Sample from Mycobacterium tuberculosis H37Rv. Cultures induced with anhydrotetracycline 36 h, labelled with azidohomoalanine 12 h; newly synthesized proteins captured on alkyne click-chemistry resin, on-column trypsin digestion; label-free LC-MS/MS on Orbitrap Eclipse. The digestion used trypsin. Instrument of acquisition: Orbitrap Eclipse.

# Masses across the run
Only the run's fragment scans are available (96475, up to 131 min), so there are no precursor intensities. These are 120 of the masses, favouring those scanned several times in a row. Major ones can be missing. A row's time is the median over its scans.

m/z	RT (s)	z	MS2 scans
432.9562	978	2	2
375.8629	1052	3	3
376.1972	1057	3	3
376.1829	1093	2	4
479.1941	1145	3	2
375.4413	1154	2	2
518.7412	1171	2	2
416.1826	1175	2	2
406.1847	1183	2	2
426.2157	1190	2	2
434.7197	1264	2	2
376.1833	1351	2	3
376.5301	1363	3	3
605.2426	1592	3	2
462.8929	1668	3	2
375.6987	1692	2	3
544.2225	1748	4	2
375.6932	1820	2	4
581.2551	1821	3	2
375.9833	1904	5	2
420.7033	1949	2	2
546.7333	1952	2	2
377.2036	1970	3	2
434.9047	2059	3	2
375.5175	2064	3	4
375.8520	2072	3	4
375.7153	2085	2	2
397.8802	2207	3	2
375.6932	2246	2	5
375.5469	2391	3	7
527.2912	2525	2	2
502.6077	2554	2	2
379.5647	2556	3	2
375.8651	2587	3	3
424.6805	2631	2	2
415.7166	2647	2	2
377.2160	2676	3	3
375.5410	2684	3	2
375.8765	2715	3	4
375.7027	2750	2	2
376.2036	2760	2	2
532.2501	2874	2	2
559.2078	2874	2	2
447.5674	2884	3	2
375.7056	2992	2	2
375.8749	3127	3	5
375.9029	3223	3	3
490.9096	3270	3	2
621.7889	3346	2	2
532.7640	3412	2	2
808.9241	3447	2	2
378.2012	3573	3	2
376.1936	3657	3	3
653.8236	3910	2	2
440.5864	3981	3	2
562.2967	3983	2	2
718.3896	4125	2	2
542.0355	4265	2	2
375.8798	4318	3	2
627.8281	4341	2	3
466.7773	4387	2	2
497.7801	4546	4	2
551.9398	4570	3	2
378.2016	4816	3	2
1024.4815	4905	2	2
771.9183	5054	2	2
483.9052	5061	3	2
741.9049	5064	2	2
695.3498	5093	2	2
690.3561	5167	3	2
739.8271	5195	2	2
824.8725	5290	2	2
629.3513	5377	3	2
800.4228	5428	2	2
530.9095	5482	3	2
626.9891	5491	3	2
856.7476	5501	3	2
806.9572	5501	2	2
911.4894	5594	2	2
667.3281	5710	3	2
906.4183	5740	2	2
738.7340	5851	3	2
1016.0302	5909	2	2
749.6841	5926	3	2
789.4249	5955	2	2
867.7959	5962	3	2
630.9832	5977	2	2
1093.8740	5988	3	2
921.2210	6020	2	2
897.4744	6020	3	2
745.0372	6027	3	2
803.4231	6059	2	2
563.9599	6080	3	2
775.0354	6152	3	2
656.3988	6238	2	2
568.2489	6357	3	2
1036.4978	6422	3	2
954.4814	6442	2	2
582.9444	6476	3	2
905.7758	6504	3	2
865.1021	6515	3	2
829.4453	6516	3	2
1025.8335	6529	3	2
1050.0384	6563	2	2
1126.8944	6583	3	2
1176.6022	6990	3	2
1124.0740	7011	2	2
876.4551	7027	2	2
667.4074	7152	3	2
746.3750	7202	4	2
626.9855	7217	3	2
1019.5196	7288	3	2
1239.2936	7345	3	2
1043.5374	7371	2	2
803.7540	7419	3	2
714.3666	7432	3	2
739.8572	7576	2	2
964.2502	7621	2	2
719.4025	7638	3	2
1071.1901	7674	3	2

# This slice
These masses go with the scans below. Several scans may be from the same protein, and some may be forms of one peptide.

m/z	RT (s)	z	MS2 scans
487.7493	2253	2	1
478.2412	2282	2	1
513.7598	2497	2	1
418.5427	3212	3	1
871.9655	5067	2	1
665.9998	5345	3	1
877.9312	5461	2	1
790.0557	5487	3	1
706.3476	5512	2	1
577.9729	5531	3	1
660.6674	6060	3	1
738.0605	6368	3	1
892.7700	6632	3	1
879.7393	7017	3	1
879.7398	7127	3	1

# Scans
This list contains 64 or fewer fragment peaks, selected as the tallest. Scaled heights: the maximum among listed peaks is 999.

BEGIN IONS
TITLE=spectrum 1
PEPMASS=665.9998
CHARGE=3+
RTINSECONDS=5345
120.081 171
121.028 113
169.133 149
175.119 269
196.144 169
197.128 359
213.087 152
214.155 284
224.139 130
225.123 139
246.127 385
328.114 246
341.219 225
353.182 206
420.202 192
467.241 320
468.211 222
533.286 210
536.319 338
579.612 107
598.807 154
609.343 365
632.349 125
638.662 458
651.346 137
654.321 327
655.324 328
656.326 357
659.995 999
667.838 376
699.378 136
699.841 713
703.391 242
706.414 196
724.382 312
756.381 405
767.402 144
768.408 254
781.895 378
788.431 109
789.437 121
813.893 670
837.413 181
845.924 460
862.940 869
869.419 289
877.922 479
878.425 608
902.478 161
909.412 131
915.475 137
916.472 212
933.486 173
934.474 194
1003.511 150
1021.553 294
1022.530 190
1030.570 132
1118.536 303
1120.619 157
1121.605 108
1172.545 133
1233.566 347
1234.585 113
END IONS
Fragment annotation:
- imm(F), 120.081
- y1, 175.119
- a2, 214.155
- b2-H2O, 224.139
- b2-NH3, 225.123
- b3-NH3, 353.182
- b4-NH3, 468.211
- y4, 536.319
- y9++, 598.807
- y5, 651.346
- y10++, 656.326
- parent-H2O+++, 659.995
- y11-CH4SO++, 667.838
- y11++, 699.841
- y12-CH4SO++, 724.382
- y12++, 756.381
- y13-CH4SO++, 781.895
- y13++, 813.893
- y14-CH4SO++, 845.924
- y14++, 877.922
- y14++ isotope, 878.425
- y15++, 934.474
Peptide: QLQDLSDREM[Oxidation]LDLFTR (very strong)
From: Thioesterase TesA (tesA, P9WQD5)

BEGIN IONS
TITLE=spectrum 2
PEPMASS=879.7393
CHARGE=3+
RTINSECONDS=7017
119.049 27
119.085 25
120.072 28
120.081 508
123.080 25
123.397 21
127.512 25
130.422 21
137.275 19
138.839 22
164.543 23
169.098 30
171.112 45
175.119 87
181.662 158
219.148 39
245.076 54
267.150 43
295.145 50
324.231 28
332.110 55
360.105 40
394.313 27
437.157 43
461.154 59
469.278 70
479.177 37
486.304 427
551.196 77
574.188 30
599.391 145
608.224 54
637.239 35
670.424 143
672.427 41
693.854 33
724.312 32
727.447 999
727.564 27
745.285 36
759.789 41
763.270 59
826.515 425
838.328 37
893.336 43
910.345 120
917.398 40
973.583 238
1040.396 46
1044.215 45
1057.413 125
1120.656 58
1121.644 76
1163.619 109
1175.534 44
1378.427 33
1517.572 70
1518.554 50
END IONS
Fragment annotation:
- imm(F), 120.081
- y1, 175.119
- internal DE, 245.076
- internal FF-CO, 267.150
- internal FF, 295.145
- internal TDD, 332.110
- internal DDE, 360.105
- b4, 437.157
- internal TDDE, 461.154
- y4-NH3, 469.278
- internal FTDD, 479.177
- y4, 486.304
- b5, 551.196
- y5, 599.391
- y6, 670.424
- y7, 727.447
- b7, 763.270
- y8, 826.515
- b8, 910.345
- y9, 973.583
- b9, 1057.413
- y10, 1120.656
Peptide: M[Oxidation]TGMNPDFFTDDEFFVGALPTLR (weak); alternatively MTGM[Oxidation]NPDFFTDDEFFVGALPTLR (very weak)
From: Thioesterase TesA (tesA, P9WQD5)

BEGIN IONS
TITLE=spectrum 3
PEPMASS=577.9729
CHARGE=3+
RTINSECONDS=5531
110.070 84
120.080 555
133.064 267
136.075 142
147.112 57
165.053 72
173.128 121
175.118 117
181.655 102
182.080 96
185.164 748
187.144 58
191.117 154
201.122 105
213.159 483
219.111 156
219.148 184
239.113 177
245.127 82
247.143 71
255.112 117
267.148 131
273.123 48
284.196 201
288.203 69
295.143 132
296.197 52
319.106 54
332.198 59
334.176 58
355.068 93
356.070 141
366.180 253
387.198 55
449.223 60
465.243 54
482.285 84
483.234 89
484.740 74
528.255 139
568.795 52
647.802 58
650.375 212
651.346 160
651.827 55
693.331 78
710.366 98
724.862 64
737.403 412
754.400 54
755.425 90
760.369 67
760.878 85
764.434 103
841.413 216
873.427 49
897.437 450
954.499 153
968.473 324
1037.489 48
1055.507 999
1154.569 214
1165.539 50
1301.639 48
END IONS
Fragment annotation:
- imm(H), 110.070
- imm(F), 120.080
- y1, 175.118
- a2, 185.164
- internal AF-CO, 191.117
- b2, 213.159
- internal AF, 219.111
- internal FV-CO, 219.148
- internal FV, 247.143
- internal FF-CO, 267.148
- b3, 284.196
- y2, 288.203
- internal FF, 295.143
- internal SAC[Carbamidomethyl], 319.106
- internal LAF, 332.198
- internal FVS, 334.176
- internal AFF, 366.180
- y8++, 449.223
- y4, 482.285
- y9++, 484.740
- y10++, 528.255
- y6, 650.375
- y13++, 724.862
- y7, 737.403
- y14++, 760.369
- y14++ isotope, 760.878
- b7, 764.434
- y8, 897.437
- y9, 968.473
- y10-H2O, 1037.489
- y10, 1055.507
- y11, 1154.569
- y12, 1301.639
Peptide: VLAFFVSAC[Carbamidomethyl]SAPGHIR (very strong)
From: Thioesterase TesA (tesA, P9WQD5)

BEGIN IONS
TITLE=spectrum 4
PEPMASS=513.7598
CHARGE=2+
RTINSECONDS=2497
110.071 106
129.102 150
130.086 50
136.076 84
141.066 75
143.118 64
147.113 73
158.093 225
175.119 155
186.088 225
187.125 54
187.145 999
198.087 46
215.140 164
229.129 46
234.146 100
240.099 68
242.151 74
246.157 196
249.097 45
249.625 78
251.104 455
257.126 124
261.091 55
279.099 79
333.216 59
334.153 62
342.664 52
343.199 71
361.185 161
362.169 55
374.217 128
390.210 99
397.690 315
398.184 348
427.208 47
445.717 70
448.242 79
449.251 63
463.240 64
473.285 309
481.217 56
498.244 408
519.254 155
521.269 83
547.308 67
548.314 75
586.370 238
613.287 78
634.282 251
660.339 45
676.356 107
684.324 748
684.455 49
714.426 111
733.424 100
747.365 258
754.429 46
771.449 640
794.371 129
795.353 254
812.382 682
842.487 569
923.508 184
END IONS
Fragment annotation:
- imm(H), 110.071
- a2, 187.145
- b2, 215.140
- y2-NH3, 229.129
- internal LQ, 242.151
- y2, 246.157
- y4++, 249.625
- y5-NH3++, 334.153
- y5++, 342.664
- b3, 343.199
- y3, 361.185
- y6-H2O++, 397.690
- y6-NH3++, 398.184
- y7++, 463.240
- y4-NH3, 481.217
- y4, 498.244
- y5, 684.324
- y6-H2O, 794.371
- y6-NH3, 795.353
- y6, 812.382
Peptide: TLQWHDRA (very strong)
From: Thioesterase TesA (tesA, P9WQD5)
Looks chimeric with: NAAGQIVAAGR (2+), giving y1 175.119, b2 186.088, b3 257.126, y4 374.217, y5 473.285, y6 586.370, y7 714.426, y8 771.449, y9 842.487

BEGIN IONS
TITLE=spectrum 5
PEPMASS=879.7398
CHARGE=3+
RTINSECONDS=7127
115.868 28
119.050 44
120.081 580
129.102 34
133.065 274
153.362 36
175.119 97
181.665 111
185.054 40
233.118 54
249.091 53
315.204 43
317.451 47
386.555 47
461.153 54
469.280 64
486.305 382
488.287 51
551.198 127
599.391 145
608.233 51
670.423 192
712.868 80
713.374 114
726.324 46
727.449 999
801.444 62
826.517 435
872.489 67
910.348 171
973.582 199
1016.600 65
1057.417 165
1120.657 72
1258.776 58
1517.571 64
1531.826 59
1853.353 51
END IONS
Fragment annotation:
- imm(F), 120.081
- y1, 175.119
- b2, 249.091
- internal TDDE, 461.153
- y4-NH3, 469.280
- y4, 486.305
- b5, 551.198
- y5, 599.391
- y6, 670.423
- y7, 727.449
- y8, 826.517
- b8, 910.348
- y9, 973.582
- b9, 1057.417
- y10, 1120.657
- b13, 1517.571
Peptide: M[Oxidation]TGMNPDFFTDDEFFVGALPTLR (strong); alternatively MTGM[Oxidation]NPDFFTDDEFFVGALPTLR (very weak)
From: Thioesterase TesA (tesA, P9WQD5)

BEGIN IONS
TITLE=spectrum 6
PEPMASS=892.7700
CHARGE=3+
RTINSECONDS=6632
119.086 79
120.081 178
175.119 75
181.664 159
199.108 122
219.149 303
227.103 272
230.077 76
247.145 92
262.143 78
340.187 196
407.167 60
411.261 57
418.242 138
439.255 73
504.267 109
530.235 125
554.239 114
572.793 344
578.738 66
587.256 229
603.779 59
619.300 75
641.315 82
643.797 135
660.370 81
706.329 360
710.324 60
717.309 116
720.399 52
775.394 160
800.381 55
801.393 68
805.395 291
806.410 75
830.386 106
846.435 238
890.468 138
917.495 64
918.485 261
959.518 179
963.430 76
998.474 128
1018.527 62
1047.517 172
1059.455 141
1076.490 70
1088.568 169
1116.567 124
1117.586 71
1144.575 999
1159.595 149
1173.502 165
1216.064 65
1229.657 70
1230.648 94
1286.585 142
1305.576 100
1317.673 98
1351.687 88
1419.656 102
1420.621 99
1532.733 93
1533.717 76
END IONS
Fragment annotation:
- imm(F), 120.081
- internal PE-CO, 199.108
- a2, 219.149
- internal PE, 227.103
- internal ND, 230.077
- b2, 247.145
- y2, 262.143
- internal LPE, 340.187
- internal PGDH, 407.167
- internal PELV, 439.255
- y4, 504.267
- internal PGDHF, 554.239
- y10++, 572.793
- y5, 619.300
- internal PELVSD, 641.315
- y6, 706.329
- b12++, 710.324
- b7, 800.381
- y7, 805.395
- y8, 918.485
- b8, 963.430
- y9, 1047.517
- y10, 1144.575
- b11, 1305.576
- b12, 1419.656
- b13, 1532.733
Peptide: VFPGDHFYLNDNLPELVSDIEDK (very strong)
From: Thioesterase TesA (tesA, P9WQD5)
Looks chimeric with: LRAEAFTTPELMSAAEIADELGVSR (3+), giving y1 175.119, y4 418.242, y6 660.370, y7 775.394, y8 846.435, y9 959.518, y10 1088.568, b10 1116.567, y11 1159.595, b11 1229.657, y13 1317.673

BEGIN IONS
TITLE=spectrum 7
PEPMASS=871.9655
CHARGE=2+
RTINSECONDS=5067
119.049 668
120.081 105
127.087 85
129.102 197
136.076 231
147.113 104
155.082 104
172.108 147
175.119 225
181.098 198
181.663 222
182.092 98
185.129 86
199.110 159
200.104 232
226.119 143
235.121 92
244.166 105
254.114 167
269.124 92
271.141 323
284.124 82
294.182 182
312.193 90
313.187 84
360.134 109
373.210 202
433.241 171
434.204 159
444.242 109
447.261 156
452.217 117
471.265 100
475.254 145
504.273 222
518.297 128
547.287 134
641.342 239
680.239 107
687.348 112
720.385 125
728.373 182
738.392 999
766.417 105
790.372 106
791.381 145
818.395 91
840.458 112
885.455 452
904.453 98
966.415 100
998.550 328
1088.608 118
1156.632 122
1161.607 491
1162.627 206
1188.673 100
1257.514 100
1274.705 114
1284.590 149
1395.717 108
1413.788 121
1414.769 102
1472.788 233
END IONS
Fragment annotation:
- imm(F), 120.081
- y1-H2O, 129.102
- imm(Y), 136.076
- y1, 147.113
- a2, 172.108
- internal PT-H2O, 181.098
- b2-H2O, 182.092
- internal PT, 199.110
- b2, 200.104
- internal PH, 235.121
- b3-NH3, 254.114
- b3, 271.141
- internal PTL-H2O, 294.182
- internal PTL, 312.193
- y5, 433.241
- b5-NH3, 452.217
- internal PTLY, 475.254
- y6, 504.273
- y7, 641.342
- y8-H2O, 720.385
- b7-NH3, 728.373
- y8, 738.392
- b8-H2O, 840.458
- y9, 885.455
- y10, 998.550
- y11, 1161.607
- y12, 1274.705
- y14, 1472.788
Peptide: QAAPTLYIFPHAGGTAK (very strong)
From: Thioesterase TesA (tesA, P9WQD5)

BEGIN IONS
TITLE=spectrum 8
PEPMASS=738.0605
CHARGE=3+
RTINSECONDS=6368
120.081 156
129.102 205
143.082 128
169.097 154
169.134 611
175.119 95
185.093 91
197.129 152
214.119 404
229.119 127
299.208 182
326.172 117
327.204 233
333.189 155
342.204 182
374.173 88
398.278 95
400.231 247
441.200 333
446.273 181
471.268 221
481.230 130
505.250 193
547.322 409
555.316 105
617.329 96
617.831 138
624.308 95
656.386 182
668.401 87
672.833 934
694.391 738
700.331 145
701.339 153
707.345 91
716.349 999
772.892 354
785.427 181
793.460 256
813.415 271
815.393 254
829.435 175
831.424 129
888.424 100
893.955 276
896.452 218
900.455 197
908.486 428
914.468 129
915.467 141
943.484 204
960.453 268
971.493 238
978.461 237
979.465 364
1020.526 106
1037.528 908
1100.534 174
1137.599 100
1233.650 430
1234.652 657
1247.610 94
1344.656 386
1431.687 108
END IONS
Fragment annotation:
- imm(F), 120.081
- b2, 143.082
- y1, 175.119
- b3, 214.119
- a4, 299.208
- b4, 327.204
- internal LVE, 342.204
- internal PFE, 374.173
- y4, 400.231
- y5, 471.268
- b6, 555.316
- y12++, 624.308
- y7, 656.386
- b7, 668.401
- y13++, 672.833
- y14-H2O++, 707.345
- y14++, 716.349
- y15++, 772.892
- y8, 785.427
- y16++, 829.435
- y17++, 893.955
- y9, 900.455
- y18++, 943.484
- y10, 971.493
- y11, 1100.534
- y12, 1247.610
- y13, 1344.656
- y14, 1431.687
Peptide: AAALVELLSPFEADEGKAPAGR (very strong)
From: Acyl-coenzyme A thioesterase THEM4 (Rv0356c, O06307)

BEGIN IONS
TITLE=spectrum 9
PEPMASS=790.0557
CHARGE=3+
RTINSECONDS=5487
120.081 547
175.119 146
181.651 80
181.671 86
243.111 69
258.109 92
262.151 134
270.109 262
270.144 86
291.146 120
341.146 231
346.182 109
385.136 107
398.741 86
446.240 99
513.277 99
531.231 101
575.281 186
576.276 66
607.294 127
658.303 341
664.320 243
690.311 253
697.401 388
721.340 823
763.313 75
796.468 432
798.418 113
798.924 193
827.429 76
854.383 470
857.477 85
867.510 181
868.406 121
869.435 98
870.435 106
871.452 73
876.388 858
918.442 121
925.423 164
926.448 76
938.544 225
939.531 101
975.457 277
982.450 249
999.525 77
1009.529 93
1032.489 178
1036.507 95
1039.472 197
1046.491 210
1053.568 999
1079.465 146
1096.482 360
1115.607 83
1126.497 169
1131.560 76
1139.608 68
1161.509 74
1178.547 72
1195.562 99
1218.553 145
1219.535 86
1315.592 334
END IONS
Fragment annotation:
- y1, 175.119
- internal AAD, 258.109
- internal DPG, 270.109
- internal ADPG, 341.146
- internal DPGD, 385.136
- b7++, 398.741
- y4, 446.240
- b4, 513.277
- y5, 575.281
- y12++, 658.303
- y6, 690.311
- b6, 697.401
- b7, 796.468
- b8, 867.510
- y7, 876.388
- b9, 938.544
- y8, 975.457
- y9, 1046.491
- b10, 1053.568
- y10, 1161.509
- y11, 1218.553
- y12, 1315.592
Peptide: RLQDLAVAADPGDAVWDEAAER (very strong)
From: Acyl-coenzyme A thioesterase THEM4 (Rv0356c, O06307)

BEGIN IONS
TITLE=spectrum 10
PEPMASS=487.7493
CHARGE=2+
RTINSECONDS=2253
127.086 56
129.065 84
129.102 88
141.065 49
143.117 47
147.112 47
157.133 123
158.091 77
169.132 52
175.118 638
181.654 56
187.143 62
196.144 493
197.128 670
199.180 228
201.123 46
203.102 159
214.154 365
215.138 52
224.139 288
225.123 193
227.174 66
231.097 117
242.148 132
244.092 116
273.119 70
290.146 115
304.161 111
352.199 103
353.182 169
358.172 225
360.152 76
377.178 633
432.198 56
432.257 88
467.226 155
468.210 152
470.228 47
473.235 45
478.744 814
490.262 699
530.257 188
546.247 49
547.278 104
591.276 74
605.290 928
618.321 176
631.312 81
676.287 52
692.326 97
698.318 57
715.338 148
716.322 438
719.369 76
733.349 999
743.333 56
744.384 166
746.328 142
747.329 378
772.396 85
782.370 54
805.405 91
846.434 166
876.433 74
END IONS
Fragment annotation:
- y1-NH3, 158.091
- y1, 175.118
- internal LS, 201.123
- a2, 214.154
- b2-H2O, 224.139
- b2-NH3, 225.123
- b2, 242.148
- internal QD, 244.092
- y2-NH3, 273.119
- y2, 290.146
- b3-H2O, 352.199
- b3-NH3, 353.182
- y6-H2O++, 358.172
- y3-NH3, 360.152
- y3, 377.178
- b4-H2O, 467.226
- b4-NH3, 468.210
- y4-NH3, 473.235
- parent-H2O++, 478.744
- y4, 490.262
- y5, 605.290
- y6-H2O, 715.338
- y6-NH3, 716.322
- y6, 733.349
- b7-H2O, 782.370
- y7, 846.434
Peptide: QLQDLSDR (very strong)
From: Thioesterase TesA (tesA, P9WQD5)

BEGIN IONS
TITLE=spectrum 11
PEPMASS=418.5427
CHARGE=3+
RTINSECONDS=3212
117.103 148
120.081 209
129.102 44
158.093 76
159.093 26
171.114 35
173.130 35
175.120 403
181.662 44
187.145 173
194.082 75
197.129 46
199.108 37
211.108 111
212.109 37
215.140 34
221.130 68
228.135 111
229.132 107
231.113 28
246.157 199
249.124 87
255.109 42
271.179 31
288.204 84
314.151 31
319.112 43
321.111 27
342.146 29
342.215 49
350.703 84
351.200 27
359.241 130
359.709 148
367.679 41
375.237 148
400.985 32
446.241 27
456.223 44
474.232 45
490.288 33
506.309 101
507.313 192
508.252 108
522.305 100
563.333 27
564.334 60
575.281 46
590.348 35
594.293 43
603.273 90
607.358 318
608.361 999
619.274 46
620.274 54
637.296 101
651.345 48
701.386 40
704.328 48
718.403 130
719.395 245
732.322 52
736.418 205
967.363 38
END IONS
Fragment annotation:
- imm(F), 120.081
- y1-NH3, 158.093
- y1, 175.120
- b2-NH3, 255.109
- y2-NH3, 271.179
- y2, 288.204
- y3, 375.237
- a4, 446.241
- b4-H2O, 456.223
- b4, 474.232
- y4, 522.305
- a5, 575.281
- b5, 603.273
- y5, 651.345
- a6, 704.328
- b6, 732.322
Peptide: DRTTEEFSIR (very strong)
From: Thioesterase TesA (tesA, P9WQD5)

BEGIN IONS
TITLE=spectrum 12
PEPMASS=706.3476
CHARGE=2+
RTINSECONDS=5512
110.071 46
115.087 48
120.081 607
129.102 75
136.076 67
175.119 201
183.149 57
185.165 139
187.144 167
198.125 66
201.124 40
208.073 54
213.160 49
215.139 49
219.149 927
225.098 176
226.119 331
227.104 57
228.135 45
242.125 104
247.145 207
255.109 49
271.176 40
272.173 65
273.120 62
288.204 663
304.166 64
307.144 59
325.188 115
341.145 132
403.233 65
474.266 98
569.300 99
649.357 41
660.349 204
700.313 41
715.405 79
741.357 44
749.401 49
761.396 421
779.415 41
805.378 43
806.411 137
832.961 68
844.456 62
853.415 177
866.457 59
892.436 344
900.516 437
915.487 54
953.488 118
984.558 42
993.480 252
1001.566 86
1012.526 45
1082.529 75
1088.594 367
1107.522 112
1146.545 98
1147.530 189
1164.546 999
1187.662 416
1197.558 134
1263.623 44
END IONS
Fragment annotation:
- imm(F), 120.081
- y1, 175.119
- a2, 187.144
- b2, 215.139
- y6, 779.415
- y7, 866.457
- y8, 953.488
- y9, 1082.529
- y10, 1197.558
Peptide: TLDESSWFISAR (strong)
From: Methyltransferase type 11 domain-containing protein (Rv1515c, P71794)
Looks chimeric with: FVGNTMTWADLR (2+), giving b2 247.145, y2 288.204, b3 304.166, y3 403.233, y4 474.266, y5 660.349, y6 761.396, y7 892.436, y8 993.480, y9 1107.522, y10 1164.546, y11 1263.623

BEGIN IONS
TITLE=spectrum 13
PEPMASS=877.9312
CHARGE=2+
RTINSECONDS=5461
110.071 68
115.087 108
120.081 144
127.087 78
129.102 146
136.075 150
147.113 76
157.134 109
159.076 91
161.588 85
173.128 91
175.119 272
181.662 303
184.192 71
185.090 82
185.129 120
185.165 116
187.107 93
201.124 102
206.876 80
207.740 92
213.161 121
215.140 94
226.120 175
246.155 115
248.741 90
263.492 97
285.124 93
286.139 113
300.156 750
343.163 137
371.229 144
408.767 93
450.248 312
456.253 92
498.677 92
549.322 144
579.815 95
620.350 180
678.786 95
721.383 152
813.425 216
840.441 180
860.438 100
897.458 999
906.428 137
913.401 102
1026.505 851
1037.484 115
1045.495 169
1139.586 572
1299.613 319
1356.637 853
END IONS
Fragment annotation:
- imm(F), 120.081
- imm(Y), 136.075
- a2, 157.134
- y1, 175.119
- b2, 185.129
- y2, 246.155
- internal ADV, 286.139
- b3, 300.156
- internal ADVG, 343.163
- y4, 450.248
- b5, 456.253
- y5, 549.322
- y6, 620.350
- y8, 840.441
- y9, 897.458
- y10, 1026.505
- y11, 1139.586
- y12, 1299.613
- y13, 1356.637
Peptide: LADVGC[Carbamidomethyl]LEGGYAVGFAR (very strong)
From: Methyltransferase type 11 domain-containing protein (Rv1515c, P71794)

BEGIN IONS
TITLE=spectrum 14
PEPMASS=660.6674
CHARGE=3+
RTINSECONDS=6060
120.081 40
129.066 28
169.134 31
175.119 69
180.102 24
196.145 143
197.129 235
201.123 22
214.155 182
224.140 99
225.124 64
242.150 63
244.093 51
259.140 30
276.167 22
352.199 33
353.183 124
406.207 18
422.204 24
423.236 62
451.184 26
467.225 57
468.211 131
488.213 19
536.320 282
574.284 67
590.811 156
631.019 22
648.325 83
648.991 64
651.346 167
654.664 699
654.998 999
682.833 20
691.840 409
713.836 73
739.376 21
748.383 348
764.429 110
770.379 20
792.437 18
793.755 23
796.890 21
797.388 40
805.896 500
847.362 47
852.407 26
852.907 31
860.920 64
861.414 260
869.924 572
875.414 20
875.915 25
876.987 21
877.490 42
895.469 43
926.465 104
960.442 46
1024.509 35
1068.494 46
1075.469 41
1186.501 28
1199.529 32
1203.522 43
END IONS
Relative to scan 1, this peptide measures about 16.00 Da lighter. The peaks in common include scan 1's y1, y4 and y5. Moved by the same mass, divided by the ion's charge: scan 1's y9++ to 590.811, y10++ to 648.325, y11++ to 691.840, y12++ to 748.383, y13++ to 805.896.
Fragment annotation:
- imm(F), 120.081
- y1, 175.119
- internal LS, 201.123
- a2, 214.155
- b2-H2O, 224.140
- b2-NH3, 225.124
- b2, 242.150
- internal QD, 244.093
- y2-NH3, 259.140
- y2, 276.167
- b3-H2O, 352.199
- b3-NH3, 353.183
- y3-NH3, 406.207
- y3, 423.236
- b4-H2O, 467.225
- b4-NH3, 468.211
- internal SDRE, 488.213
- y4, 536.320
- y9++, 590.811
- y10++, 648.325
- y5, 651.346
- parent-H2O+++, 654.664
- parent-H2O+++ isotope, 654.998
- y11-H2O++, 682.833
- y11++, 691.840
- b12-H2O++, 713.836
- y12-H2O++, 739.376
- y12++, 748.383
- y6, 764.429
- b13-H2O++, 770.379
- y13-H2O++, 796.890
- y13-NH3++, 797.388
- y13++, 805.896
- y14-H2O++, 860.920
- y14-NH3++, 861.414
- y14++, 869.924
- y7, 895.469
- y15++, 926.465
- y8, 1024.509
- b9-NH3, 1068.494
- b10-NH3, 1199.529
Peptide: QLQDLSDREMLDLFTR (very strong)
From: Thioesterase TesA (tesA, P9WQD5)

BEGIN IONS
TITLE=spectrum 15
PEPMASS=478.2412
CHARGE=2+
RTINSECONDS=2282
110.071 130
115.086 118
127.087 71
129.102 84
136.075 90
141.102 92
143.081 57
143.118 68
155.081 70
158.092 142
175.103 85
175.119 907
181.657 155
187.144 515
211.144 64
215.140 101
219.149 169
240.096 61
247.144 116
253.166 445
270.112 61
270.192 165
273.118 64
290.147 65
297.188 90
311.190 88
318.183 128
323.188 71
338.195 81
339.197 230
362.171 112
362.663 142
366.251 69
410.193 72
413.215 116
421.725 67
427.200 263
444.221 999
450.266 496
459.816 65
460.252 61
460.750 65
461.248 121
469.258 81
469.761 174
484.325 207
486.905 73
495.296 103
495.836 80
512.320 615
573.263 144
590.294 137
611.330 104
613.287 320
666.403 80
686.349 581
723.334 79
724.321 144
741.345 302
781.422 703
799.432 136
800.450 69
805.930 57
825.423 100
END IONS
Compared with scan 4, the neutral mass is about 71.04 Da lighter. Recurring here: scan 4's b2. Shifted by that mass: that scan's y2 to 175.119 (y1 here), y3 to 290.147 (y2 here), y4 to 427.200 (y3 here), y5 to 613.287 (y4 here), y6 to 741.345 (y5 here).
Fragment annotation:
- imm(H), 110.071
- y1-NH3, 158.092
- y1, 175.119
- a2, 187.144
- b2, 215.140
- y2-NH3, 273.118
- y2, 290.147
- y5-H2O++, 362.171
- y5-NH3++, 362.663
- y3, 427.200
- y4, 613.287
- y5-H2O, 723.334
- y5-NH3, 724.321
- y5, 741.345
Peptide: TLQWHDR (very strong)
From: Thioesterase TesA (tesA, P9WQD5)

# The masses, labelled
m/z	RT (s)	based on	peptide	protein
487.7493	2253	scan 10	QLQDLSDR	tesA
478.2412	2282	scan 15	TLQWHDR	tesA
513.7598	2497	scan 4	TLQWHDRA	tesA
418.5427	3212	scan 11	DRTTEEFSIR	tesA
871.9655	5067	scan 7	QAAPTLYIFPHAGGTAK	tesA
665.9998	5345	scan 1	QLQDLSDREM[Oxidation]LDLFTR	tesA
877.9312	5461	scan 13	LADVGC[Carbamidomethyl]LEGGYAVGFAR	Methyltransferase type 11 domain-containing protein (P71794)
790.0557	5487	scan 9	RLQDLAVAADPGDAVWDEAAER	Acyl-coenzyme A thioesterase THEM4 (O06307)
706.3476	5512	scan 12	TLDESSWFISAR	Methyltransferase type 11 domain-containing protein (P71794)
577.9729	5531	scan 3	VLAFFVSAC[Carbamidomethyl]SAPGHIR	tesA
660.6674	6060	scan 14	QLQDLSDREMLDLFTR	tesA
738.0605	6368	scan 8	AAALVELLSPFEADEGKAPAGR	Acyl-coenzyme A thioesterase THEM4 (O06307)
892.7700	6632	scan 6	VFPGDHFYLNDNLPELVSDIEDK	tesA
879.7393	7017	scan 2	M[Oxidation]TGMNPDFFTDDEFFVGALPTLR (site uncertain)	tesA
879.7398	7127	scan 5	M[Oxidation]TGMNPDFFTDDEFFVGALPTLR (site uncertain)	tesA

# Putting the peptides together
- Scans 1, 2, 3, 4, 5, 6, 7, 10, 11, 14 and 15: 9 peptides of Thioesterase TesA (tesA, P9WQD5). These scans cover residues 26-42, 124-139, 142-180 and 221-261 of its 261 residues.
- Scans 8 and 9: 2 peptides of Acyl-coenzyme A thioesterase THEM4 (Rv0356c, O06307). These scans cover residues 42-85 of its 214 residues.
- Scans 12 and 13: 2 peptides of Methyltransferase type 11 domain-containing protein (Rv1515c, P71794). These scans cover residues 46-57 and 73-89 of its 298 residues.